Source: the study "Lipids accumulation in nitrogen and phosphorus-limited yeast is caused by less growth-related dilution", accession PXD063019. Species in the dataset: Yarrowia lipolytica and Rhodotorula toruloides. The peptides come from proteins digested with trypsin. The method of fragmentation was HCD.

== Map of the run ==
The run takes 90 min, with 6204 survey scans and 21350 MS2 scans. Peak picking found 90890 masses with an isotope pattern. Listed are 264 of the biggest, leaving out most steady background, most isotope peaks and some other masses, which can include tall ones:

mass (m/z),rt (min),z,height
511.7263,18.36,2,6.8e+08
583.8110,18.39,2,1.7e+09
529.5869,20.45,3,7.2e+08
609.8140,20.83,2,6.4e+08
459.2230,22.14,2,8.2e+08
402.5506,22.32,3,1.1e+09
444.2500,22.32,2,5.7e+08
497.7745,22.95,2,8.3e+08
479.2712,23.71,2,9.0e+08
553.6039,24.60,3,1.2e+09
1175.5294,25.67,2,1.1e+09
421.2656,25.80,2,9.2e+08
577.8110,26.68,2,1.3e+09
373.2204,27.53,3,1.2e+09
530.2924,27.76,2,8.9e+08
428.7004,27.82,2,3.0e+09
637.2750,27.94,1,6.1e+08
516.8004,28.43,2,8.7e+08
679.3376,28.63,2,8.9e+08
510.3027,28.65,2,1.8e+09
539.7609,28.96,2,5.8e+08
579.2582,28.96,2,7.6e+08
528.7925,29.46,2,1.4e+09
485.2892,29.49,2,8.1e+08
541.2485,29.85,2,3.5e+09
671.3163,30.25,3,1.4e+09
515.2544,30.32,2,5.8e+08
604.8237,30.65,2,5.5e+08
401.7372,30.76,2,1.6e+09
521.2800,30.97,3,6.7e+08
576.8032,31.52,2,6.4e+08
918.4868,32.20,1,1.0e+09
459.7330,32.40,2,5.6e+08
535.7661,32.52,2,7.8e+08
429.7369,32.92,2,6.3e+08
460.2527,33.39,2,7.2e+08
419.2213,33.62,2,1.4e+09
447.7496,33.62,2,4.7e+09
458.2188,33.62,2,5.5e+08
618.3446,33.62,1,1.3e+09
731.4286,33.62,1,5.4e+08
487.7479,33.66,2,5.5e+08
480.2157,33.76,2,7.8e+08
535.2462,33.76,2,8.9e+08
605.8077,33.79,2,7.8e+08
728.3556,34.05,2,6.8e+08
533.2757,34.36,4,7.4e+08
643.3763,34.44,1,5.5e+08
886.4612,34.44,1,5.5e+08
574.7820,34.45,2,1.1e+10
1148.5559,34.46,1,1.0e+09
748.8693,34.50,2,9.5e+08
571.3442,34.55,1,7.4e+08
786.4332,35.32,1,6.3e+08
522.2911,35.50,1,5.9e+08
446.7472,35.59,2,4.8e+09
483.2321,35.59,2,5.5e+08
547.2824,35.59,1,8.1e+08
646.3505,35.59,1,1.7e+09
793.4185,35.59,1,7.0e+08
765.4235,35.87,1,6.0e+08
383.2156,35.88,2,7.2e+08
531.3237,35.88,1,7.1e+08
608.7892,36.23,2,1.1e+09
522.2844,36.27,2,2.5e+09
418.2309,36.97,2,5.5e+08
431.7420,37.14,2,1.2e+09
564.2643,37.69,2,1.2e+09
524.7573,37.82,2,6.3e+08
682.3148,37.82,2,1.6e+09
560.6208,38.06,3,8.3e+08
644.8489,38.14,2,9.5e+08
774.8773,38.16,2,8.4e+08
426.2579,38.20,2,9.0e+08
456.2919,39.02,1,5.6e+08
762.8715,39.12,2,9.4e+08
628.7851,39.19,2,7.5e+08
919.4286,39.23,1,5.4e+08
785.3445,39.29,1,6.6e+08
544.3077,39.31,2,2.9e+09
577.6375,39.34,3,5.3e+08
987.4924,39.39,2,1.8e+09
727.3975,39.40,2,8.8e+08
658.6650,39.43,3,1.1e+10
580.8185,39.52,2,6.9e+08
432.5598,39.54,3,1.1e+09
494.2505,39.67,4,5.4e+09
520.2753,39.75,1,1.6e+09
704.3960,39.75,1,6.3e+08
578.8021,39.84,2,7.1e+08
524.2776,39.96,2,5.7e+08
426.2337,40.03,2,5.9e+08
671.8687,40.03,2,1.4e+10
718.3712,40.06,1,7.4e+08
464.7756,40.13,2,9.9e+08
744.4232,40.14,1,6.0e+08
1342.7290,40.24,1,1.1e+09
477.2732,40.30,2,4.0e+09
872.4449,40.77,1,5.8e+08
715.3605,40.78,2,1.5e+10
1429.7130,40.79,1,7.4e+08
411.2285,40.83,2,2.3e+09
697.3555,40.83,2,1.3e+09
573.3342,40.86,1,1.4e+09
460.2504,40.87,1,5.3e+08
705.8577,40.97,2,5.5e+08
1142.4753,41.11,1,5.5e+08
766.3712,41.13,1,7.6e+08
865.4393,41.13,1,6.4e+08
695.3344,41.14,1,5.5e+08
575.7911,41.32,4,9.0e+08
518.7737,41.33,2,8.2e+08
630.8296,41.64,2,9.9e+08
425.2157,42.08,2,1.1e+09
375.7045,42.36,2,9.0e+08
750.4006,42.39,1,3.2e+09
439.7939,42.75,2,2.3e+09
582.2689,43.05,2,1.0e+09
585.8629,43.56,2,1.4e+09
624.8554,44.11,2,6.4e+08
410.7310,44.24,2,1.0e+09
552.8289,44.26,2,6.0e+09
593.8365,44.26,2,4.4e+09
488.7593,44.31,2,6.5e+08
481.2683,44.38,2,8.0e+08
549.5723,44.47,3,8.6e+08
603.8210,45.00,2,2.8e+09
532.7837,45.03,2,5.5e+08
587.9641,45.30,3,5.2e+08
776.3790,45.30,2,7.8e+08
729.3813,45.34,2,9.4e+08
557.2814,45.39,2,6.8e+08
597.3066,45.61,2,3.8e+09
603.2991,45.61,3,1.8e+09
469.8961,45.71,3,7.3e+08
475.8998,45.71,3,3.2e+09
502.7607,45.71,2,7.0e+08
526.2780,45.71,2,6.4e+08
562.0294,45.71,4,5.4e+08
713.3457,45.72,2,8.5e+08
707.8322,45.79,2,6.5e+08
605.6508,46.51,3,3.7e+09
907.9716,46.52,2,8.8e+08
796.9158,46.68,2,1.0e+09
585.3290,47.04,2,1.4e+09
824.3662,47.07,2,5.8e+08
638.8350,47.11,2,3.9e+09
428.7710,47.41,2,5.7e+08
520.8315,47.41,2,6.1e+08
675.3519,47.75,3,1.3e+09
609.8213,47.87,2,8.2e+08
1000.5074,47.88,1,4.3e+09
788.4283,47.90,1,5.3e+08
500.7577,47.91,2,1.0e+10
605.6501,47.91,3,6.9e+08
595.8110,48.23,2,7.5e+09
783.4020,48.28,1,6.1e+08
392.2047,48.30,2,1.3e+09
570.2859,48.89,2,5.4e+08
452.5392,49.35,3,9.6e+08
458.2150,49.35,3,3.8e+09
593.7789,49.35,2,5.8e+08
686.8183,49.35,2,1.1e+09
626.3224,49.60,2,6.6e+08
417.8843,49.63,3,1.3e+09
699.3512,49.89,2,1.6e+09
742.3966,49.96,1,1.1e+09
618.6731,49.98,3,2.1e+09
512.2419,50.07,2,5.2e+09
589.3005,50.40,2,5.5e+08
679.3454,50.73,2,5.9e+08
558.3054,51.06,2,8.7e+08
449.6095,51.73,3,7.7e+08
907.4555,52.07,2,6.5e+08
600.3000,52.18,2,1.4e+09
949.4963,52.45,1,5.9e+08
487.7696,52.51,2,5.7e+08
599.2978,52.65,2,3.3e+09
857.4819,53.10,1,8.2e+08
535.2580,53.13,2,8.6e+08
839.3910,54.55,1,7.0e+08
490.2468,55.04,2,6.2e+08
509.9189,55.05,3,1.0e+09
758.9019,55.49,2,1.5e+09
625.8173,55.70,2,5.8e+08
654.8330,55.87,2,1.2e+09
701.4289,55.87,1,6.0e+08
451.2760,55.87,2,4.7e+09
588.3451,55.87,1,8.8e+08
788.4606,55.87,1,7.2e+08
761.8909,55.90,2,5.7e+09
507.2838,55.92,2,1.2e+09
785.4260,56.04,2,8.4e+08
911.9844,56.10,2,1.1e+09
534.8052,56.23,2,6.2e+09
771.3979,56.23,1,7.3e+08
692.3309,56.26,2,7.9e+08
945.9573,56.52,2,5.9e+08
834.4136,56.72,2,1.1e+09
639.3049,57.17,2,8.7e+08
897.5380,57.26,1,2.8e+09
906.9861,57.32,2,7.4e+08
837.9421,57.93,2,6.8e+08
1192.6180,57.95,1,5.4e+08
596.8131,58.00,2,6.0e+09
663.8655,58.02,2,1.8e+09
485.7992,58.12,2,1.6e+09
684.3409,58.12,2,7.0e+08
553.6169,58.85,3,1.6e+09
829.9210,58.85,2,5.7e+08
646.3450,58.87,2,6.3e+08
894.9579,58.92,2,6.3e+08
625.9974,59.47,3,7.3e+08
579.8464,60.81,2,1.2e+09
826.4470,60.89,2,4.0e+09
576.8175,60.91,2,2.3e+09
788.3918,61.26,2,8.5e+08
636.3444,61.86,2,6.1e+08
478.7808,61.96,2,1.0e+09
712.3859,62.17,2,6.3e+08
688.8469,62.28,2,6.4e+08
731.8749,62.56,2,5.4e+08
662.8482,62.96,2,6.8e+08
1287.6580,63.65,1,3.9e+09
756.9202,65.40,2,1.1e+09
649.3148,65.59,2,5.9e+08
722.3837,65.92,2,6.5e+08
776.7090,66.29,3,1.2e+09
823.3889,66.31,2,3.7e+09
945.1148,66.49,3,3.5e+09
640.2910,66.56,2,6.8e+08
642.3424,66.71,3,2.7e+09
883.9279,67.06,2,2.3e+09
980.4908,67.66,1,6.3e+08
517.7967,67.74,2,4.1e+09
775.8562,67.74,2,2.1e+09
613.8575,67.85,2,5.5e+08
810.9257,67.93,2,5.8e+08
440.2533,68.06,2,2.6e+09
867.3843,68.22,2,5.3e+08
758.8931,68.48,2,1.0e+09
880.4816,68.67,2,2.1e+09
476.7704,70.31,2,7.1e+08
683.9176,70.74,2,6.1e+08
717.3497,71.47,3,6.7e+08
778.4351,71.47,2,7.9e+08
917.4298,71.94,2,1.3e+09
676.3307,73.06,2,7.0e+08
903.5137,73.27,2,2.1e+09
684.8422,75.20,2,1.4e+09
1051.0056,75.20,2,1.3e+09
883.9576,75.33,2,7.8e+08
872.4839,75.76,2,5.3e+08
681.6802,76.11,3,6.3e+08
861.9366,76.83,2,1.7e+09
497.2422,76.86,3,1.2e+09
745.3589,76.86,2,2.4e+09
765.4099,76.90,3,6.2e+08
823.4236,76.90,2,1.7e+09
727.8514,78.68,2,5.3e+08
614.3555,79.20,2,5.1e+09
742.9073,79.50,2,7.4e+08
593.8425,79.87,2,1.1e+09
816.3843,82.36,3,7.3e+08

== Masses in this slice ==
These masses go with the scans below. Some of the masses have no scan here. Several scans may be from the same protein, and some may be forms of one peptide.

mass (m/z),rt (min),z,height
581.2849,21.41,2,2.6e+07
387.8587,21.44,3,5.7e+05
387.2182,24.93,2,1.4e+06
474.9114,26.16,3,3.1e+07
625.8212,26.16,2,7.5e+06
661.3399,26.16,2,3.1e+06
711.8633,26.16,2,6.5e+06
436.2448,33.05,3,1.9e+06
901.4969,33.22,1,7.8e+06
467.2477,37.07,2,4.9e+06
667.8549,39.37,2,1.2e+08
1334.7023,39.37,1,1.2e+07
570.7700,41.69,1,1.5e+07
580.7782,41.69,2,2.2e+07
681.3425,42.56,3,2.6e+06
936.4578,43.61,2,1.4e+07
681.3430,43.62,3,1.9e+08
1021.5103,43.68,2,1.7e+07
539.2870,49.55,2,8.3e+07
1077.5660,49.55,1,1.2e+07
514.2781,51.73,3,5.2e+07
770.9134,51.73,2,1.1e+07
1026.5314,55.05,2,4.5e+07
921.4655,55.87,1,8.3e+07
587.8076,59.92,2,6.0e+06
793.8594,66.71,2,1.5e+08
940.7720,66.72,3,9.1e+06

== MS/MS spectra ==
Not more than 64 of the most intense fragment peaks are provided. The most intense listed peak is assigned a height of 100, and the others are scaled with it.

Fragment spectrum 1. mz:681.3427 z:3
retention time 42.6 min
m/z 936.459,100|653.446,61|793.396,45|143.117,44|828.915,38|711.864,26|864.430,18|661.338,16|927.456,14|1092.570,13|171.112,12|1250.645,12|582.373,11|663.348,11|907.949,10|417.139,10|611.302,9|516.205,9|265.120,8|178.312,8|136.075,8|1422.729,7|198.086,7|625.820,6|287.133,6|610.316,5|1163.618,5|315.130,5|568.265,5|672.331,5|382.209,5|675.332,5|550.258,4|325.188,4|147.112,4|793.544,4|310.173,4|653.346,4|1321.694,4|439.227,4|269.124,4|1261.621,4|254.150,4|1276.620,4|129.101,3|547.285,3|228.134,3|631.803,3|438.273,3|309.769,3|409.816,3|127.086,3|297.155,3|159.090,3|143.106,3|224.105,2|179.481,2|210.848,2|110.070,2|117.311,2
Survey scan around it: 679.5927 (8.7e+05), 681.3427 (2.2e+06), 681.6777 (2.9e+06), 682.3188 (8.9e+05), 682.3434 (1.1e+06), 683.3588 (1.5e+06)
Annotation: [(147.11, "y1 +K"), (310.17, "y2 +Y"), (611.30, "y5 +TEA"), (1092.57, "y9"), (1163.62, "y10 +A"), (1250.65, "y11 +S"), (625.82, "y11^2"), (1321.69, "y12 +A"), (661.34, "y12^2"), (1422.73, "y13 +T"), (711.86, "y13^2"), (793.40, "y14^2 +Y"), (828.92, "y15^2 +A"), (864.43, "y16^2 +A"), (907.95, "y17^2 +S"), (936.46, "y18^2 +G"), (171.11, "b2 +AV"), (228.13, "b3 +G"), (129.10, "y1-H2O"), (927.46, "y18-H2O^2"), (297.16, "b4-H2O"), (439.23, "b6-H2O"), (143.12, "a2"), (675.33, "precursor-H2O^3"), (265.12, "int YT"), (287.13, "int GSAA"), (136.08, "Y immonium")]
Best hit: AVGSAAYTASAPIRDTEAYK
How sure: firm
Source protein: Mitochondrial import inner membrane translocase subunit TIM44 (RHTO0S_01e15258g, A0A061AEZ6)

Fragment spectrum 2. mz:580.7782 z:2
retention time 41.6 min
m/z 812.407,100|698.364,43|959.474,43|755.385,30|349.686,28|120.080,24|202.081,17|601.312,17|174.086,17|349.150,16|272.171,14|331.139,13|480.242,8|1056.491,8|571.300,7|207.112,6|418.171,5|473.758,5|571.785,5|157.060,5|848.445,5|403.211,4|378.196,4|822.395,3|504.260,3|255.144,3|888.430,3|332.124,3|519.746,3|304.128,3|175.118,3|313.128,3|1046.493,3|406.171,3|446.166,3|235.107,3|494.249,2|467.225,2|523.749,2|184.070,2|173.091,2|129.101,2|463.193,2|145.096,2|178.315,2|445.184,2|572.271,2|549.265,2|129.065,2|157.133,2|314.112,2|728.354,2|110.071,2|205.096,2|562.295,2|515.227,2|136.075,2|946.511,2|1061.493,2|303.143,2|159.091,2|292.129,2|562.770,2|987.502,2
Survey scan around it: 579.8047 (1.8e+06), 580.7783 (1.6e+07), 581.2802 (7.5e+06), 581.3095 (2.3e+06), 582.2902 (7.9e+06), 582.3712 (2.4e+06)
Annotation: [(175.12, "y1 +R"), (272.17, "y2 +P"), (403.21, "y3 +M"), (504.26, "y4 +T"), (601.31, "y5 +P"), (698.36, "y6 +P"), (349.69, "y6^2"), (755.39, "y7 +G"), (378.20, "y7^2"), (812.41, "y8 +G"), (959.47, "y9 +F"), (480.24, "y9^2"), (202.08, "b2 +NS"), (349.15, "b3 +F"), (406.17, "b4 +G"), (463.19, "b5 +G"), (255.14, "y2-NH3"), (184.07, "b2-H2O"), (331.14, "b3-H2O"), (332.12, "b3-NH3"), (445.18, "b5-H2O"), (446.17, "b5-NH3"), (174.09, "a2"), (572.27, "precursor-NH3^2"), (205.10, "int FG"), (207.11, "int SF-CO"), (235.11, "int SF"), (292.13, "int SFG"), (120.08, "F immonium")]
Best hit: NSFGGPPTMPR
How sure: firm
Source protein: Uncharacterized protein (AAT19DRAFT_15105, A0A2T0A694)

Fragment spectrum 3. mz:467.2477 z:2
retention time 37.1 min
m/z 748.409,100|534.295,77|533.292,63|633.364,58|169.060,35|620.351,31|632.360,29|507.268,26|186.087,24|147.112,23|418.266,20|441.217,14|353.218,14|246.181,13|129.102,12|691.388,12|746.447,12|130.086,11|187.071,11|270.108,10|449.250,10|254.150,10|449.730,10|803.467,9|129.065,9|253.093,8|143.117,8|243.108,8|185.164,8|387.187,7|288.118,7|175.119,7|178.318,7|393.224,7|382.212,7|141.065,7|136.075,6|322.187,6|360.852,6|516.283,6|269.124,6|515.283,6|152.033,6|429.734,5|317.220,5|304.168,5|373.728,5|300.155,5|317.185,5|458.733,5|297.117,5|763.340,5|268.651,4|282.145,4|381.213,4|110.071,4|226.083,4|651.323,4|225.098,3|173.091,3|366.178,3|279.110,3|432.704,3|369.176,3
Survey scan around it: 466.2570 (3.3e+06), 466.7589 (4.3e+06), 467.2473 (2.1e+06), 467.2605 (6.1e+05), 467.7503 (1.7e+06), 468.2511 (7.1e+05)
Annotation: [(175.12, "y1 +R"), (322.19, "y2 +F"), (393.22, "y3 +A"), (507.27, "y4 +N"), (620.35, "y5 +L"), (691.39, "y6 +A"), (748.41, "y7 +G"), (186.09, "b2 +GQ"), (243.11, "b3 +G"), (169.06, "b2-NH3"), (225.10, "b3-H2O"), (226.08, "b3-NH3"), (297.12, "b4-NH3"), (458.73, "precursor-NH3^2")]
Best hit: GQGALNAFR
How sure: firm
Source protein: RHTO0S01e03818g1_1 (RHTO0S_01e03818g, A0A061ALM3)

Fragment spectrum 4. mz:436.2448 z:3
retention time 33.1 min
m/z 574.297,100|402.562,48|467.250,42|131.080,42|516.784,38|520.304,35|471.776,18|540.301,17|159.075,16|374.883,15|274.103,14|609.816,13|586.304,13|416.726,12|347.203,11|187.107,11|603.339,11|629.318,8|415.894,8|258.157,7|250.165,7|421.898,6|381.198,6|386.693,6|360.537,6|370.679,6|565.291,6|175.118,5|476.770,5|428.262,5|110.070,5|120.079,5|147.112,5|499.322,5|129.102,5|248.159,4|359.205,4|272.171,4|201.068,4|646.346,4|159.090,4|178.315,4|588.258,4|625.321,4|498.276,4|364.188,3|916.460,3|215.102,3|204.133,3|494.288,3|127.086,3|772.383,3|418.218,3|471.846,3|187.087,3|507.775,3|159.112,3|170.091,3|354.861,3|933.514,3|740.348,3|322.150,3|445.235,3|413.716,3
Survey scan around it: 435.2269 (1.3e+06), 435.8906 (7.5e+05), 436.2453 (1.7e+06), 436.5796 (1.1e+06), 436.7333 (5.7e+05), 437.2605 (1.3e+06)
Annotation: -
Best hit: no reliable match

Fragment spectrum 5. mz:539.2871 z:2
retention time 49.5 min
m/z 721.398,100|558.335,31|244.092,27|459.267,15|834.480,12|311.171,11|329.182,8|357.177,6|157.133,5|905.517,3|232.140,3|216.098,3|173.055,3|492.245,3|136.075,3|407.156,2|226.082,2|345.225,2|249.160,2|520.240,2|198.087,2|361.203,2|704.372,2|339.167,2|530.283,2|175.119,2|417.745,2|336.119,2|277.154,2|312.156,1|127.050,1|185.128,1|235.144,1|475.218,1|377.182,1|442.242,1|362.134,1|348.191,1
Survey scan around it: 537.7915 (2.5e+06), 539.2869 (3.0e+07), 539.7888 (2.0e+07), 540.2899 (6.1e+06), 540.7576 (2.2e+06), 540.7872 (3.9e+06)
Annotation: [(175.12, "y1 +R"), (232.14, "y2 +G"), (345.23, "y3 +I"), (459.27, "y4 +N"), (558.34, "y5 +V"), (721.40, "y6 +Y"), (361.20, "y6^2"), (834.48, "y7 +I"), (417.75, "y7^2"), (905.52, "y8 +A"), (173.06, "b2 +GD"), (244.09, "b3 +A"), (357.18, "b4 +I"), (520.24, "b5 +Y"), (442.24, "y4-NH3"), (704.37, "y6-NH3"), (226.08, "b3-H2O"), (339.17, "b4-H2O"), (216.10, "a3"), (329.18, "a4"), (492.25, "a5"), (530.28, "precursor-H2O^2"), (157.13, "int AI-CO"), (185.13, "int AI"), (249.16, "int IY-CO"), (277.15, "int IY"), (348.19, "int AIY"), (377.18, "int YVN"), (136.08, "Y immonium")]
Best hit: GDAIYVNIGR
How sure: firm
Source protein: RHTO0S01e03818g1_1 (RHTO0S_01e03818g, A0A061ALM3)

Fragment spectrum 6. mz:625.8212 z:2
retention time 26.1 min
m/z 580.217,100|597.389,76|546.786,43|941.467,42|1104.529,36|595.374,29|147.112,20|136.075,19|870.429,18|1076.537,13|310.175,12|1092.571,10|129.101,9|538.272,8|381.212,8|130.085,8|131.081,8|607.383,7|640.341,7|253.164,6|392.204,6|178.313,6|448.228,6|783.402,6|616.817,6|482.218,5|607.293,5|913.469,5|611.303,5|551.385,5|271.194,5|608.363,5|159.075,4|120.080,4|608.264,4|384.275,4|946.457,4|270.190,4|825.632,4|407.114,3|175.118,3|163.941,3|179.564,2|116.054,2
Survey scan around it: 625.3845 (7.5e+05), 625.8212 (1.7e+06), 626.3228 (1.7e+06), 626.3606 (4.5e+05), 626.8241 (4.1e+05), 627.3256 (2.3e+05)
Against scan 1, this peptide measures about 791.38 Da lighter. The peaks in common include scan 1's y1, y2, y5 and y9.
Annotation: [(147.11, "y1 +K"), (310.18, "y2 +Y"), (381.21, "y3 +A"), (611.30, "y5 +TE"), (1092.57, "y9"), (546.79, "y9^2"), (159.08, "b2 +SA"), (640.34, "b6"), (870.43, "b8 +TE"), (941.47, "b9 +A"), (1104.53, "b10 +Y"), (129.10, "y1-H2O"), (130.09, "y1-NH3"), (538.27, "y9-NH3^2"), (131.08, "a2"), (913.47, "a9"), (1076.54, "a10"), (616.82, "precursor-H2O^2"), (270.19, "int IR"), (136.08, "Y immonium")]
Best hit: SAPIRDTEAYK
How sure: firm
Source protein: Mitochondrial import inner membrane translocase subunit TIM44 (RHTO0S_01e15258g, A0A061AEZ6)

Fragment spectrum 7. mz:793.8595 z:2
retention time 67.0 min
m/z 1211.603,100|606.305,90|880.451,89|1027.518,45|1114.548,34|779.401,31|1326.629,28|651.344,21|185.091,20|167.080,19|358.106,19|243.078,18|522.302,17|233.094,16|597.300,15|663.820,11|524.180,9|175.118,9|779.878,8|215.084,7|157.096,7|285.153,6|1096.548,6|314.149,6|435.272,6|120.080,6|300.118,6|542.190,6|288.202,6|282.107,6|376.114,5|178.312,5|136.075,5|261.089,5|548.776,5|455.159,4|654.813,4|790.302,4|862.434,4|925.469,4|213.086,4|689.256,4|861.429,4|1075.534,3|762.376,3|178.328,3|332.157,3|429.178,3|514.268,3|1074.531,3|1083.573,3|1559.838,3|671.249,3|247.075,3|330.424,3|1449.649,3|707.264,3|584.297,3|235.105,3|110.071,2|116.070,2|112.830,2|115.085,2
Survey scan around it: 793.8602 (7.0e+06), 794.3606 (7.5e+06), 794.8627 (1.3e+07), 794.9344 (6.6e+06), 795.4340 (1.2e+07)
Annotation: [(175.12, "y1 +R"), (288.20, "y2 +L"), (435.27, "y3 +F"), (522.30, "y4 +S"), (651.34, "y5 +E"), (779.40, "y6 +Q"), (880.45, "y7 +T"), (1027.52, "y8 +F"), (514.27, "y8^2"), (1114.55, "y9 +S"), (1211.60, "y10 +P"), (606.31, "y10^2"), (1326.63, "y11 +D"), (663.82, "y11^2"), (261.09, "b2 +EM"), (376.11, "b3 +D"), (707.26, "b6 +PSF"), (762.38, "y6-NH3"), (862.43, "y7-H2O"), (1096.55, "y9-H2O"), (548.78, "y9-H2O^2"), (597.30, "y10-H2O^2"), (654.81, "y11-H2O^2"), (243.08, "b2-H2O"), (358.11, "b3-H2O"), (455.16, "b4-H2O"), (542.19, "b5-H2O"), (689.26, "b6-H2O"), (790.30, "b7-H2O"), (233.09, "a2"), (157.10, "int PS-CO"), (167.08, "int PS-H2O"), (185.09, "int PS"), (213.09, "int DP"), (235.11, "int SF"), (247.08, "int MD"), (282.11, "int DPS-H2O"), (300.12, "int DPS"), (314.15, "int PSF-H2O"), (332.16, "int PSF"), (120.08, "F immonium")]
Best hit: EMDPSFTQESFLR
How sure: firm
Source protein: Mitochondrial import inner membrane translocase subunit TIM44 (RHTO0S_01e15258g, A0A061AEZ6)

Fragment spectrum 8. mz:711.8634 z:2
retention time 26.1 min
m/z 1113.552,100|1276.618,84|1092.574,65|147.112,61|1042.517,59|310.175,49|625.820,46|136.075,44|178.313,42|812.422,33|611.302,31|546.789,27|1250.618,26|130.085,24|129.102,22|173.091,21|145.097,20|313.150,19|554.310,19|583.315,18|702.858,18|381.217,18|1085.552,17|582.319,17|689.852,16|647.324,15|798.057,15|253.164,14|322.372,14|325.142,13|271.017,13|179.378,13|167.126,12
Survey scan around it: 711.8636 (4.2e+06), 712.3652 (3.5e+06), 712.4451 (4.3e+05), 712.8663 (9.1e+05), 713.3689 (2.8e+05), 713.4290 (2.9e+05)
Relative to scan 6, this peptide measures about 172.08 Da heavier. The two peak together, so the shorter may have broken off the longer in the ion source. Shared peaks include that scan's y1, y2, y3, y5, y9 and y9^2. Moved by the same mass: that scan's b6 to 812.42 (b8 here), b8 to 1042.52 (b10 here), b9 to 1113.55 (b11 here), b10 to 1276.62 (b12 here).
Annotation: [(147.11, "y1 +K"), (310.18, "y2 +Y"), (381.22, "y3 +A"), (611.30, "y5 +TE"), (1092.57, "y9"), (546.79, "y9^2"), (1250.62, "y11 +SA"), (625.82, "y11^2"), (173.09, "b2 +TA"), (812.42, "b8"), (1042.52, "b10 +TE"), (1113.55, "b11 +A"), (1276.62, "b12 +Y"), (129.10, "y1-H2O"), (130.09, "y1-NH3"), (313.15, "b4-H2O"), (145.10, "a2"), (1085.55, "a11"), (702.86, "precursor-H2O^2"), (583.32, "int PIRDT"), (136.08, "Y immonium")]
Best hit: TASAPIRDTEAYK
How sure: firm
Source protein: Mitochondrial import inner membrane translocase subunit TIM44 (RHTO0S_01e15258g, A0A061AEZ6)

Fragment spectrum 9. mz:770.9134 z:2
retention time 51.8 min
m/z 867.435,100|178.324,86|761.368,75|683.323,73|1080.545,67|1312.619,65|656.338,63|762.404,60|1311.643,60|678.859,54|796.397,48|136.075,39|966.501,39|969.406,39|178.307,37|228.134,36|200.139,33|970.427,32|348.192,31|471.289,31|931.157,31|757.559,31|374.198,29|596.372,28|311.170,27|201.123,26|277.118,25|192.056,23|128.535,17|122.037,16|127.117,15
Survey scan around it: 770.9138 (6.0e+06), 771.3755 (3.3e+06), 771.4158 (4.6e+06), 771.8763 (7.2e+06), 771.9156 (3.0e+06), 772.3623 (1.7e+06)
Annotation: [(683.32, "y5"), (796.40, "y6 +L"), (867.44, "y7 +A"), (966.50, "y8 +V"), (1080.55, "y9 +N"), (678.86, "y11^2 +YL"), (348.19, "b3 +LAY"), (762.40, "precursor-NH3^2"), (136.08, "Y immonium")]
Best hit: LAYLNVALHNEQR
How sure: firm
Source protein: RHTO0S01e03818g1_1 (RHTO0S_01e03818g, A0A061ALM3)

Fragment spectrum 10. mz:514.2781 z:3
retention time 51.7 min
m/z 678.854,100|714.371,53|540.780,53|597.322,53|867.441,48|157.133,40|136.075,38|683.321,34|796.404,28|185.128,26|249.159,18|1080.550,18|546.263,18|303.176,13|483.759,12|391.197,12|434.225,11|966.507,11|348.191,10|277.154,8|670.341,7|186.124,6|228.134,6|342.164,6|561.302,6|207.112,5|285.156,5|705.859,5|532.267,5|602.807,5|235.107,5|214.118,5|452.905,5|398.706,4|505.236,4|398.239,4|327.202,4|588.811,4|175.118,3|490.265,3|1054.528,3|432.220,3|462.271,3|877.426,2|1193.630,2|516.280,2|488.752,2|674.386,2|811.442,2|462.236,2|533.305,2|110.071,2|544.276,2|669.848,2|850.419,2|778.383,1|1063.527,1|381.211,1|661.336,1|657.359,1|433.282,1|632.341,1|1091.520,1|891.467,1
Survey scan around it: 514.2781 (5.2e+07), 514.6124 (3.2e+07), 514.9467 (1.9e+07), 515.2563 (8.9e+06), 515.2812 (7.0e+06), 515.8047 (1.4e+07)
The same neutral mass as scan 9, in a different charge state and at about the same time. The peaks in common include that scan's b3, y5, y6, y7, y8, y9 and y11^2.
Annotation: [(175.12, "y1 +R"), (303.18, "y2 +Q"), (432.22, "y3 +E"), (546.26, "y4 +N"), (683.32, "y5 +H"), (342.16, "y5^2"), (796.40, "y6 +L"), (398.71, "y6^2"), (867.44, "y7 +A"), (434.23, "y7^2"), (966.51, "y8 +V"), (483.76, "y8^2"), (1080.55, "y9 +N"), (540.78, "y9^2"), (1193.63, "y10 +L"), (597.32, "y10^2"), (678.85, "y11^2 +Y"), (452.91, "y11^3"), (714.37, "y12^2 +A"), (185.13, "b2 +LA"), (348.19, "b3 +Y"), (674.39, "b6 +LNV"), (850.42, "y7-NH3"), (1063.53, "y9-NH3"), (532.27, "y9-NH3^2"), (588.81, "y10-NH3^2"), (669.85, "y11-H2O^2"), (670.34, "y11-NH3^2"), (705.86, "y12-NH3^2"), (657.36, "b6-NH3"), (157.13, "a2"), (186.12, "int NV-CO"), (207.11, "int AY-CO"), (214.12, "int NV"), (228.13, "int LN"), (235.11, "int AY"), (249.16, "int YL-CO"), (277.15, "int YL"), (285.16, "int NVA"), (327.20, "int LNV"), (391.20, "int YLN"), (398.24, "int LNVA"), (462.24, "int AYLN"), (490.27, "int YLNV"), (110.07, "H immonium"), (136.08, "Y immonium")]
Best hit: LAYLNVALHNEQR
How sure: firm
Source protein: RHTO0S01e03818g1_1 (RHTO0S_01e03818g, A0A061ALM3)

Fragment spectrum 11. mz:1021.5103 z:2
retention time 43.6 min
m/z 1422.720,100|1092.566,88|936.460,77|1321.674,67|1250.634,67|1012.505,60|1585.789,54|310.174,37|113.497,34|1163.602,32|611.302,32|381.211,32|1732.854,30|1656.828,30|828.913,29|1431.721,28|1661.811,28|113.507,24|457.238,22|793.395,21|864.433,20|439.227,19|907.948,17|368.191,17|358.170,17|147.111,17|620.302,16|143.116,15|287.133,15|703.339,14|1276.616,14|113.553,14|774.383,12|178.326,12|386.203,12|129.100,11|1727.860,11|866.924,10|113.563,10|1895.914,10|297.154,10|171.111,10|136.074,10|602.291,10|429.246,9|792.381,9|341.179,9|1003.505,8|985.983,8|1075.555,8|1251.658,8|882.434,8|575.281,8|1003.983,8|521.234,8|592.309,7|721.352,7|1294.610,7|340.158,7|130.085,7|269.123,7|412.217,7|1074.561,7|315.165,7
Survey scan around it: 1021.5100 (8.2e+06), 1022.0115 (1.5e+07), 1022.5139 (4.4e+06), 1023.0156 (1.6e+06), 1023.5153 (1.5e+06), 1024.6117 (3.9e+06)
Same neutral mass as scan 1, at another charge. Shared peaks include that scan's y11, y12, y13, y14^2, y15^2, y16^2, y17^2 and y18^2.
Annotation: [(147.11, "y1 +K"), (310.17, "y2 +Y"), (381.21, "y3 +A"), (611.30, "y5 +TE"), (882.43, "y7 +RD"), (1092.57, "y9 +PI"), (1163.60, "y10 +A"), (1250.63, "y11 +S"), (1321.67, "y12 +A"), (1422.72, "y13 +T"), (1585.79, "y14 +Y"), (793.40, "y14^2"), (1656.83, "y15 +A"), (828.91, "y15^2"), (1727.86, "y16 +A"), (864.43, "y16^2"), (907.95, "y17^2 +S"), (936.46, "y18^2 +G"), (985.98, "y19^2 +V"), (171.11, "b2 +AV"), (315.17, "b4 +GS"), (386.20, "b5 +A"), (457.24, "b6 +A"), (620.30, "b7 +Y"), (721.35, "b8 +T"), (792.38, "b9 +A"), (1431.72, "b15"), (1661.81, "b17 +TE"), (1732.85, "b18 +A"), (866.92, "b18^2"), (1895.91, "b19 +Y"), (129.10, "y1-H2O"), (130.09, "y1-NH3"), (1074.56, "y9-H2O"), (297.15, "b4-H2O"), (368.19, "b5-H2O"), (439.23, "b6-H2O"), (602.29, "b7-H2O"), (703.34, "b8-H2O"), (774.38, "b9-H2O"), (143.12, "a2"), (429.25, "a6"), (592.31, "a7"), (1012.51, "precursor-H2O^2"), (287.13, "int GSAA"), (136.07, "Y immonium"), (1075.56, "y9-H2O isotope")]
Best hit: AVGSAAYTASAPIRDTEAYK
How sure: firm
Source protein: Mitochondrial import inner membrane translocase subunit TIM44 (RHTO0S_01e15258g, A0A061AEZ6)

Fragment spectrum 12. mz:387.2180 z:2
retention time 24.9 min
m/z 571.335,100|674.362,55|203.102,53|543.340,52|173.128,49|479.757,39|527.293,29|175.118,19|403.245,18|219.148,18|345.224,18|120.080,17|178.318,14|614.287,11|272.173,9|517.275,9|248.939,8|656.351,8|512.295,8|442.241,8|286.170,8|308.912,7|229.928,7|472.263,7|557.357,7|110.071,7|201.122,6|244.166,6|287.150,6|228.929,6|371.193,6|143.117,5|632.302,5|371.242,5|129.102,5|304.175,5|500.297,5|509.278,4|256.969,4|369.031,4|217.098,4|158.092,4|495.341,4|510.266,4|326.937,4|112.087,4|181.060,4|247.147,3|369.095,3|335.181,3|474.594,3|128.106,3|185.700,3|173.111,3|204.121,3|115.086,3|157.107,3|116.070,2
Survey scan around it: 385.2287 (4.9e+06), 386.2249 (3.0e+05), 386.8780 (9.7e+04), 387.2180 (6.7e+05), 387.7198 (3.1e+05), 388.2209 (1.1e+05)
Annotation: [(203.10, "y2 +PS"), (371.19, "y4 +PA"), (527.29, "y5 +R"), (674.36, "y6 +F"), (247.15, "b2 +VF"), (403.25, "b3 +R"), (500.30, "b4 +P"), (571.34, "b5 +A"), (286.17, "b5^2"), (509.28, "y5-H2O"), (510.27, "y5-NH3"), (656.35, "y6-H2O"), (219.15, "a2"), (543.34, "a5"), (304.18, "int FR"), (472.26, "int FRPA"), (112.09, "R-NH3 immonium"), (120.08, "F immonium")]
Best hit: VFRPAPS
How sure: good
Source protein: Sodium/calcium exchanger protein-domain containing protein (AAT19DRAFT_8592, A0A2T0AHQ4)

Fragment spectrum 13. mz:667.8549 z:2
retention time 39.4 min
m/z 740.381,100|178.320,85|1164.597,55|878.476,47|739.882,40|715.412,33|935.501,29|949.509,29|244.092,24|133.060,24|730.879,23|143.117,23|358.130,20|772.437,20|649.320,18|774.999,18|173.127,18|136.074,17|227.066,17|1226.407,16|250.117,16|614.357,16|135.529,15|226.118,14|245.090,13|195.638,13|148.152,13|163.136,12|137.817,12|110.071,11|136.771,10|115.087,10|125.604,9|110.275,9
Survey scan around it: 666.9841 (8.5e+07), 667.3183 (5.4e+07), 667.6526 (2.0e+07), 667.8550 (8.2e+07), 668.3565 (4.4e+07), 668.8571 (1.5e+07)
Against scan 11, the neutral mass is about 707.31 Da lighter. Moved by the same mass: that scan's y12 to 614.36 (y6 here), y13 to 715.41 (y7 here), y14 to 878.48 (y8 here), y15 to 949.51 (y9 here).
Annotation: [(614.36, "y6"), (715.41, "y7 +T"), (878.48, "y8 +Y"), (949.51, "y9 +A"), (1164.60, "y12 +GSA"), (143.12, "a2"), (136.07, "Y immonium")]
Best hit: AVGSAAYTASAPIR
How sure: good
Source protein: Mitochondrial import inner membrane translocase subunit TIM44 (RHTO0S_01e15258g, A0A061AEZ6)

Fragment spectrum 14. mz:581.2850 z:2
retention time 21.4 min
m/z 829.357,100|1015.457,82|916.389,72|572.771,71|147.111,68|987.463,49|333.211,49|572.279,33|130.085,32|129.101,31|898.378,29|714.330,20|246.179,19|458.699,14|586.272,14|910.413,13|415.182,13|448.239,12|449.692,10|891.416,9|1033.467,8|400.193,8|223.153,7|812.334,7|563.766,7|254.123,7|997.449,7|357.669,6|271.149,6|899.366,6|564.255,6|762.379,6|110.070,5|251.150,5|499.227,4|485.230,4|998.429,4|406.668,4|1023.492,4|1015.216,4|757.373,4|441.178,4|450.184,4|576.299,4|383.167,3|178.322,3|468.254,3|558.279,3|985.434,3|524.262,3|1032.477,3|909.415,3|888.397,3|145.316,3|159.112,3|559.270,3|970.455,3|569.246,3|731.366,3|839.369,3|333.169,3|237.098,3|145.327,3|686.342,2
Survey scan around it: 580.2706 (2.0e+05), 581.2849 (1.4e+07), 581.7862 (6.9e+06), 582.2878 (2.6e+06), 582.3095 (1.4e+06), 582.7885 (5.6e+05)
Annotation: [(147.11, "y1 +K"), (246.18, "y2 +V"), (333.21, "y3 +S"), (448.24, "y4 +D"), (576.30, "y5 +Q"), (762.38, "y6 +W"), (891.42, "y7 +E"), (524.26, "y8^2 +R"), (271.15, "b2 +NR"), (400.19, "b3 +E"), (586.27, "b4 +W"), (714.33, "b5 +Q"), (357.67, "b5^2"), (829.36, "b6 +D"), (415.18, "b6^2"), (916.39, "b7 +S"), (458.70, "b7^2"), (1015.46, "b8 +V"), (129.10, "y1-H2O"), (130.09, "y1-NH3"), (559.27, "y5-NH3"), (254.12, "b2-NH3"), (383.17, "b3-NH3"), (569.25, "b4-NH3"), (812.33, "b6-NH3"), (406.67, "b6-NH3^2"), (898.38, "b7-H2O"), (899.37, "b7-NH3"), (449.69, "b7-H2O^2"), (450.18, "b7-NH3^2"), (997.45, "b8-H2O"), (998.43, "b8-NH3"), (499.23, "b8-H2O^2"), (558.28, "a4"), (888.40, "a7"), (987.46, "a8"), (572.28, "precursor-H2O^2"), (572.77, "precursor-NH3^2")]
Best hit: NREWQDSVK
How sure: firm
Source protein: Mitochondrial import inner membrane translocase subunit TIM44 (RHTO0S_01e15258g, A0A061AEZ6)

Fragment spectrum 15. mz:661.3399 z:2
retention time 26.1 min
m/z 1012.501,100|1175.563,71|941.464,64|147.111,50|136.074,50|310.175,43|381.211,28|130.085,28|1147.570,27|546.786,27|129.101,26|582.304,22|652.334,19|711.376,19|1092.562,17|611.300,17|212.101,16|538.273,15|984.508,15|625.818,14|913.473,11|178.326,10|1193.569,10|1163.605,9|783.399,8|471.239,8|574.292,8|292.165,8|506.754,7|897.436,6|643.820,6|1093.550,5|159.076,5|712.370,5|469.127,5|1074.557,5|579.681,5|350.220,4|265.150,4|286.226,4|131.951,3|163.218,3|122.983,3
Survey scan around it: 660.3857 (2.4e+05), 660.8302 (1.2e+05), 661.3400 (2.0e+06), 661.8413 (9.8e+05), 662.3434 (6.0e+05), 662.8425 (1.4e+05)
Against scan 6, this peptide measures about 71.04 Da heavier. The two peak together, so the shorter may have broken off the longer in the ion source. The peaks in common include that scan's y1, y2, y3, y5, y9 and y9^2. Shifted by that mass: scan 6's b6 to 711.38 (b7 here), b8 to 941.46 (b9 here), b9 to 1012.50 (b10 here), b10 to 1175.56 (b11 here).
Annotation: [(147.11, "y1 +K"), (310.18, "y2 +Y"), (381.21, "y3 +A"), (611.30, "y5 +TE"), (1092.56, "y9"), (546.79, "y9^2"), (1163.61, "y10 +A"), (582.30, "y10^2"), (625.82, "y11^2 +S"), (159.08, "b2 +AS"), (711.38, "b7"), (941.46, "b9 +TE"), (471.24, "b9^2"), (1012.50, "b10 +A"), (506.75, "b10^2"), (1175.56, "b11 +Y"), (129.10, "y1-H2O"), (130.09, "y1-NH3"), (292.17, "y2-H2O"), (1074.56, "y9-H2O"), (538.27, "y9-NH3^2"), (212.10, "b3-H2O"), (913.47, "a9"), (984.51, "a10"), (1147.57, "a11"), (652.33, "precursor-H2O^2"), (136.07, "Y immonium")]
Best hit: ASAPIRDTEAYK
How sure: firm
Source protein: Mitochondrial import inner membrane translocase subunit TIM44 (RHTO0S_01e15258g, A0A061AEZ6)

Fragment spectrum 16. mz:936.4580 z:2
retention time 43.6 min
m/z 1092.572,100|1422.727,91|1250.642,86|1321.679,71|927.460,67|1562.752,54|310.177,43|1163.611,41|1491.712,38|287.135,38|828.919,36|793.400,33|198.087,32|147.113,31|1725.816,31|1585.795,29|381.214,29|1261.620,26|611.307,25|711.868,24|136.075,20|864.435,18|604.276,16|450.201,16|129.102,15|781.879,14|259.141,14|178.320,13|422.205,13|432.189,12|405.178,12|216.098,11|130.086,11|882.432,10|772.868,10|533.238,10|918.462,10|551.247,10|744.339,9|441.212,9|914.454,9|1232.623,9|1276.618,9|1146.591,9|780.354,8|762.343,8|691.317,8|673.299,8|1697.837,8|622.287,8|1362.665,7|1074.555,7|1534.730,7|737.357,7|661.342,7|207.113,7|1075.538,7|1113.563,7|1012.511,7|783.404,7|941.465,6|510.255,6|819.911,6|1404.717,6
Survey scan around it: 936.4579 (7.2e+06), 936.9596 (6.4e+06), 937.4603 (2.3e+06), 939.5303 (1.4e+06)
Relative to scan 11, the neutral mass is about 170.10 Da lighter. Recurring here: that scan's y10, y11, y12, y13, y14, y14^2, y15^2 and y16^2. Moved by the same mass: scan 11's b5 to 216.10 (b3 here), b6 to 287.14 (b4 here), b7 to 450.20 (b5 here), b8 to 551.25 (b6 here), b9 to 622.29 (b7 here).
Annotation: [(147.11, "y1 +K"), (310.18, "y2 +Y"), (381.21, "y3 +A"), (510.26, "y4 +E"), (611.31, "y5 +T"), (882.43, "y7 +RD"), (1092.57, "y9 +PI"), (1163.61, "y10 +A"), (1250.64, "y11 +S"), (1321.68, "y12 +A"), (661.34, "y12^2"), (1422.73, "y13 +T"), (711.87, "y13^2"), (1585.80, "y14 +Y"), (793.40, "y14^2"), (828.92, "y15^2 +A"), (864.44, "y16^2 +A"), (216.10, "b3 +GSA"), (287.14, "b4 +A"), (450.20, "b5 +Y"), (551.25, "b6 +T"), (622.29, "b7 +A"), (780.35, "b9 +SA"), (1146.59, "b12 +PIR"), (1261.62, "b13 +D"), (1362.67, "b14 +T"), (1491.71, "b15 +E"), (1562.75, "b16 +A"), (781.88, "b16^2"), (1725.82, "b17 +Y"), (129.10, "y1-H2O"), (130.09, "y1-NH3"), (1074.56, "y9-H2O"), (1075.54, "y9-NH3"), (1232.62, "y11-H2O"), (1404.72, "y13-H2O"), (819.91, "y15-H2O^2"), (198.09, "b3-H2O"), (432.19, "b5-H2O"), (533.24, "b6-H2O"), (604.28, "b7-H2O"), (762.34, "b9-H2O"), (737.36, "b15-H2O^2"), (772.87, "b16-H2O^2"), (259.14, "a4"), (422.21, "a5"), (927.46, "precursor-H2O^2"), (136.08, "Y immonium")]
Best hit: GSAAYTASAPIRDTEAYK
How sure: firm
Source protein: Mitochondrial import inner membrane translocase subunit TIM44 (RHTO0S_01e15258g, A0A061AEZ6)

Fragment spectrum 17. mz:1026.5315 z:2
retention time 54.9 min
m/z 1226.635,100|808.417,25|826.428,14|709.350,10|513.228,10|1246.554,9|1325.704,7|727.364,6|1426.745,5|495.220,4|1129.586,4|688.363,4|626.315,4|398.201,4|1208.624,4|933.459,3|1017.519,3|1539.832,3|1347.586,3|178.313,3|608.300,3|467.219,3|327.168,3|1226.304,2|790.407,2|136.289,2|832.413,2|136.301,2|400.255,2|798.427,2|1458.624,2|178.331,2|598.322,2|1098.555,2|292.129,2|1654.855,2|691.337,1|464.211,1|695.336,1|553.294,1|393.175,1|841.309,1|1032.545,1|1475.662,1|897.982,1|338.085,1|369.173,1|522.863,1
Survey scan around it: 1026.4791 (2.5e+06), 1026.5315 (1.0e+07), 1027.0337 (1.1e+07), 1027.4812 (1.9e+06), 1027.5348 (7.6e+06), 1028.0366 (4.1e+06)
Annotation: [(688.36, "y7"), (832.41, "y9 +GS"), (933.46, "y10 +T"), (1032.55, "y11 +V"), (1129.59, "y12 +P"), (1226.64, "y13 +P"), (1325.70, "y14 +V"), (1426.75, "y15 +T"), (1539.83, "y16 +L"), (1654.86, "y17 +D"), (327.17, "b4"), (398.20, "b5 +A"), (513.23, "b6 +D"), (626.32, "b7 +L"), (727.36, "b8 +T"), (826.43, "b9 +V"), (1208.62, "y13-H2O"), (495.22, "b6-H2O"), (608.30, "b7-H2O"), (709.35, "b8-H2O"), (808.42, "b9-H2O"), (598.32, "a7"), (1017.52, "precursor-H2O^2")]
Best hit: PGTAADLTVPPVTGSPAQASSK
How sure: firm
Source protein: CDP-diacylglycerol--serine O-phosphatidyltransferase (RHTO0S_03e12222g, A0A061ATI0)

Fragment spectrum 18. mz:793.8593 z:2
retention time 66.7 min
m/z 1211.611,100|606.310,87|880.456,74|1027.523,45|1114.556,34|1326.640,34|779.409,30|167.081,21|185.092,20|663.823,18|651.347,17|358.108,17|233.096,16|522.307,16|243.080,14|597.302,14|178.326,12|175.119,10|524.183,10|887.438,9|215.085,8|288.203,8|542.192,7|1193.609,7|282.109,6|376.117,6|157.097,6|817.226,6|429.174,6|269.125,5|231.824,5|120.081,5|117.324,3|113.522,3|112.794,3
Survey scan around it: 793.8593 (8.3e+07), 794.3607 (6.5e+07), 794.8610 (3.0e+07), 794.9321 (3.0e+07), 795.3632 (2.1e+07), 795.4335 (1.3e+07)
The same precursor as scan 7 and at about the same time. Shared peaks include that scan's y6, y7, y8, y9, y10, y10^2, y11 and y11^2.
Annotation: [(175.12, "y1 +R"), (288.20, "y2 +L"), (522.31, "y4 +SF"), (651.35, "y5 +E"), (779.41, "y6 +Q"), (880.46, "y7 +T"), (1027.52, "y8 +F"), (1114.56, "y9 +S"), (1211.61, "y10 +P"), (606.31, "y10^2"), (1326.64, "y11 +D"), (663.82, "y11^2"), (376.12, "b3 +EMD"), (1193.61, "y10-H2O"), (597.30, "y10-H2O^2"), (243.08, "b2-H2O"), (358.11, "b3-H2O"), (542.19, "b5-H2O"), (233.10, "a2"), (157.10, "int PS-CO"), (167.08, "int PS-H2O"), (185.09, "int PS"), (120.08, "F immonium")]
Best hit: EMDPSFTQESFLR
How sure: firm
Source protein: Mitochondrial import inner membrane translocase subunit TIM44 (RHTO0S_01e15258g, A0A061AEZ6)

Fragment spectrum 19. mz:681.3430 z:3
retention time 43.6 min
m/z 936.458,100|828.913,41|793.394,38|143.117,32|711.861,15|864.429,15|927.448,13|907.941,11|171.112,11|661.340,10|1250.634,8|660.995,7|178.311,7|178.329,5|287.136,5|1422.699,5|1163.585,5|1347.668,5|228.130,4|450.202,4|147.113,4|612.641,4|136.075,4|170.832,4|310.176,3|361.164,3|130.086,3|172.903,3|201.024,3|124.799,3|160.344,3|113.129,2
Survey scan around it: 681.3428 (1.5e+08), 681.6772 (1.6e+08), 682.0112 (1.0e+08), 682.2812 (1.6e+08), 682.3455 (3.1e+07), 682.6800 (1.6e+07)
Same precursor as scan 1. The peaks in common include that scan's y12^2, y13, y13^2, y14^2, y15^2, y16^2, y17^2 and y18^2.
Annotation: [(147.11, "y1 +K"), (310.18, "y2 +Y"), (1163.59, "y10"), (1250.63, "y11 +S"), (661.34, "y12^2 +A"), (1422.70, "y13 +T"), (711.86, "y13^2"), (793.39, "y14^2 +Y"), (828.91, "y15^2 +A"), (864.43, "y16^2 +A"), (907.94, "y17^2 +S"), (936.46, "y18^2 +G"), (171.11, "b2 +AV"), (228.13, "b3 +G"), (130.09, "y1-NH3"), (927.45, "y18-H2O^2"), (143.12, "a2"), (287.14, "int GSAA"), (136.08, "Y immonium")]
Best hit: AVGSAAYTASAPIRDTEAYK
How sure: firm
Source protein: Mitochondrial import inner membrane translocase subunit TIM44 (RHTO0S_01e15258g, A0A061AEZ6)

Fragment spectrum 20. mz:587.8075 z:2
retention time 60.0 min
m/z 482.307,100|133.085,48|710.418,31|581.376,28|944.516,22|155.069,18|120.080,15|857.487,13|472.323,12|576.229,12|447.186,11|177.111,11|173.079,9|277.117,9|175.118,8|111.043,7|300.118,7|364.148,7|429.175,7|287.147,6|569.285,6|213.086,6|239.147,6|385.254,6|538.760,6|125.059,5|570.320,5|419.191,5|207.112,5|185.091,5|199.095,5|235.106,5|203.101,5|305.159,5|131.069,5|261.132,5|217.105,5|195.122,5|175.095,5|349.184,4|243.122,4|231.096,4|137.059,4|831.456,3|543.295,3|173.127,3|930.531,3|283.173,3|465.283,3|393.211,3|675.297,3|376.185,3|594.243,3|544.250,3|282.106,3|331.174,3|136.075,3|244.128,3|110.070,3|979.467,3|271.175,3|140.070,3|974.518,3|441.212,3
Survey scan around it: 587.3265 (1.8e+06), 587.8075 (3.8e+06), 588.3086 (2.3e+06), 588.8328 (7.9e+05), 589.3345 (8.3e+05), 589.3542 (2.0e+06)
Annotation: [(175.12, "y1 +R"), (385.25, "y3 +PL"), (482.31, "y4 +P"), (581.38, "y5 +V"), (710.42, "y6 +E"), (857.49, "y7 +F"), (944.52, "y8 +S"), (231.10, "b2 +ET"), (594.24, "b5 +SFE"), (271.18, "y2-NH3"), (465.28, "y4-NH3"), (213.09, "b2-H2O"), (300.12, "b3-H2O"), (447.19, "b4-H2O"), (576.23, "b5-H2O"), (675.30, "b6-H2O"), (203.10, "a2"), (207.11, "int SF-CO"), (235.11, "int SF"), (277.12, "int FE"), (364.15, "int SFE"), (376.19, "int FEV"), (120.08, "F immonium")]
Best hit: ETSFEVPPLR
How sure: firm
Source protein: Sodium/calcium exchanger protein-domain containing protein (AAT19DRAFT_8592, A0A2T0AHQ4)

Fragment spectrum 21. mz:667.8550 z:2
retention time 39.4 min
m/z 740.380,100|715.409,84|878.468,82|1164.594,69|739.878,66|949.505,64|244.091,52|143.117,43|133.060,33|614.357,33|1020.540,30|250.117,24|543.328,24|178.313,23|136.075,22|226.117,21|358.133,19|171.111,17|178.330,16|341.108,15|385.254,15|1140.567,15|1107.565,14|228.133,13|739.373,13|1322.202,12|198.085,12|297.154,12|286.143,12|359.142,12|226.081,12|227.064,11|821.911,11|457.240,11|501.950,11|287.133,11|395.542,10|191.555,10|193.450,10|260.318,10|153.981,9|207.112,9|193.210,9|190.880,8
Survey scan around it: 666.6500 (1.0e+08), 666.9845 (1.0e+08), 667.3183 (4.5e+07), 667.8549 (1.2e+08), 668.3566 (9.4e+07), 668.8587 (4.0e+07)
The same precursor as scan 13 and at about the same time. The peaks in common include that scan's y6, y7, y8, y9 and y12.
Annotation: [(385.25, "y3 +PIR"), (543.33, "y5 +SA"), (614.36, "y6 +A"), (715.41, "y7 +T"), (878.47, "y8 +Y"), (949.51, "y9 +A"), (1020.54, "y10 +A"), (1107.57, "y11 +S"), (1164.59, "y12 +G"), (171.11, "b2 +AV"), (228.13, "b3 +G"), (457.24, "b6 +SAA"), (297.15, "b4-H2O"), (143.12, "a2"), (287.13, "int GSAA"), (136.08, "Y immonium")]
Best hit: AVGSAAYTASAPIR
How sure: firm
Source protein: Mitochondrial import inner membrane translocase subunit TIM44 (RHTO0S_01e15258g, A0A061AEZ6)

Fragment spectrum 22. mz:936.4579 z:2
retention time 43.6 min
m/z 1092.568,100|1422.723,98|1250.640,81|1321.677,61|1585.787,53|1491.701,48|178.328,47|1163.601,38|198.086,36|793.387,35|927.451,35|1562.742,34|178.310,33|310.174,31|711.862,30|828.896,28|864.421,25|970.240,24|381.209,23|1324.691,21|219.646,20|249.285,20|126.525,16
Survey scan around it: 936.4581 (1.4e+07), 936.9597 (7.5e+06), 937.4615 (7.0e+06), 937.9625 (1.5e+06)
Same precursor as scan 16 and at about the same time. Recurring here: that scan's y10, y11, y12, y13, y13^2, y14, y14^2 and y16^2.
Annotation: [(310.17, "y2 +YK"), (381.21, "y3 +A"), (1092.57, "y9"), (1163.60, "y10 +A"), (1250.64, "y11 +S"), (1321.68, "y12 +A"), (1422.72, "y13 +T"), (711.86, "y13^2"), (1585.79, "y14 +Y"), (793.39, "y14^2"), (864.42, "y16^2 +AA"), (1491.70, "b15"), (1562.74, "b16 +A"), (198.09, "b3-H2O"), (927.45, "precursor-H2O^2")]
Best hit: GSAAYTASAPIRDTEAYK
How sure: firm
Source protein: Mitochondrial import inner membrane translocase subunit TIM44 (RHTO0S_01e15258g, A0A061AEZ6)

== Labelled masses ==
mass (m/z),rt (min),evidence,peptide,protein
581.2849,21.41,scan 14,NREWQDSVK,Mitochondrial import inner membrane translocase subunit TIM44 (A0A061AEZ6)
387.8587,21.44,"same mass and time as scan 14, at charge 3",NREWQDSVK,Mitochondrial import inner membrane translocase subunit TIM44 (A0A061AEZ6)
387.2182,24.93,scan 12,VFRPAPS,Sodium/calcium exchanger protein-domain containing protein (A0A2T0AHQ4)
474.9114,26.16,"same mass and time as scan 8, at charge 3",TASAPIRDTEAYK,Mitochondrial import inner membrane translocase subunit TIM44 (A0A061AEZ6)
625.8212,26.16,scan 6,SAPIRDTEAYK,Mitochondrial import inner membrane translocase subunit TIM44 (A0A061AEZ6)
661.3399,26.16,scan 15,ASAPIRDTEAYK,Mitochondrial import inner membrane translocase subunit TIM44 (A0A061AEZ6)
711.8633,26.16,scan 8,TASAPIRDTEAYK,Mitochondrial import inner membrane translocase subunit TIM44 (A0A061AEZ6)
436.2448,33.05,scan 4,no label,-
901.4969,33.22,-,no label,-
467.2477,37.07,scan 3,GQGALNAFR,RHTO0S01e03818g1_1 (A0A061ALM3)
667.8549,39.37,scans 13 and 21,AVGSAAYTASAPIR,Mitochondrial import inner membrane translocase subunit TIM44 (A0A061AEZ6)
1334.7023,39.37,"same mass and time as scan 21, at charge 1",AVGSAAYTASAPIR,Mitochondrial import inner membrane translocase subunit TIM44 (A0A061AEZ6)
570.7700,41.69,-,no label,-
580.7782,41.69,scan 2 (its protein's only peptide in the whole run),NSFGGPPTMPR,Uncharacterized protein (A0A2T0A694) (rests on one peptide)
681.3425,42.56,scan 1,AVGSAAYTASAPIRDTEAYK,Mitochondrial import inner membrane translocase subunit TIM44 (A0A061AEZ6)
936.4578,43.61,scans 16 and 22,GSAAYTASAPIRDTEAYK,Mitochondrial import inner membrane translocase subunit TIM44 (A0A061AEZ6)
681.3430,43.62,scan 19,AVGSAAYTASAPIRDTEAYK,Mitochondrial import inner membrane translocase subunit TIM44 (A0A061AEZ6)
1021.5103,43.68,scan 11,AVGSAAYTASAPIRDTEAYK,Mitochondrial import inner membrane translocase subunit TIM44 (A0A061AEZ6)
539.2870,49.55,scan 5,GDAIYVNIGR,RHTO0S01e03818g1_1 (A0A061ALM3)
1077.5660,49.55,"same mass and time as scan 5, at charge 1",GDAIYVNIGR,RHTO0S01e03818g1_1 (A0A061ALM3)
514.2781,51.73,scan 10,LAYLNVALHNEQR,RHTO0S01e03818g1_1 (A0A061ALM3)
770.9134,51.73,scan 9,LAYLNVALHNEQR,RHTO0S01e03818g1_1 (A0A061ALM3)
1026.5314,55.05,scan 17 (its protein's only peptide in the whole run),PGTAADLTVPPVTGSPAQASSK,CDP-diacylglycerol--serine O-phosphatidyltransferase (A0A061ATI0) (rests on one peptide)
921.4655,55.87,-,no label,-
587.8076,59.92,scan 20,ETSFEVPPLR,Sodium/calcium exchanger protein-domain containing protein (A0A2T0AHQ4)
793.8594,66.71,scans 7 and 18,EMDPSFTQESFLR,Mitochondrial import inner membrane translocase subunit TIM44 (A0A061AEZ6)
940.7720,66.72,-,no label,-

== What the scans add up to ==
- Scans 1, 6, 7, 8, 11, 13, 14, 15, 16, 18, 19, 21 and 22: 8 peptides of Mitochondrial import inner membrane translocase subunit TIM44 (RHTO0S_01e15258g, A0A061AEZ6). These scans cover residues 86-94, 171-190 and 321-333 of its 468 residues.
- Scans 3, 5, 9 and 10: 3 peptides of RHTO0S01e03818g1_1 (RHTO0S_01e03818g, A0A061ALM3). These scans cover residues 135-147, 264-273 and 360-368 of its 374 residues.
- Scans 12 and 20: 2 peptides of Sodium/calcium exchanger protein-domain containing protein (AAT19DRAFT_8592, A0A2T0AHQ4). These scans cover residues 102-111 and 353-359 of its 544 residues.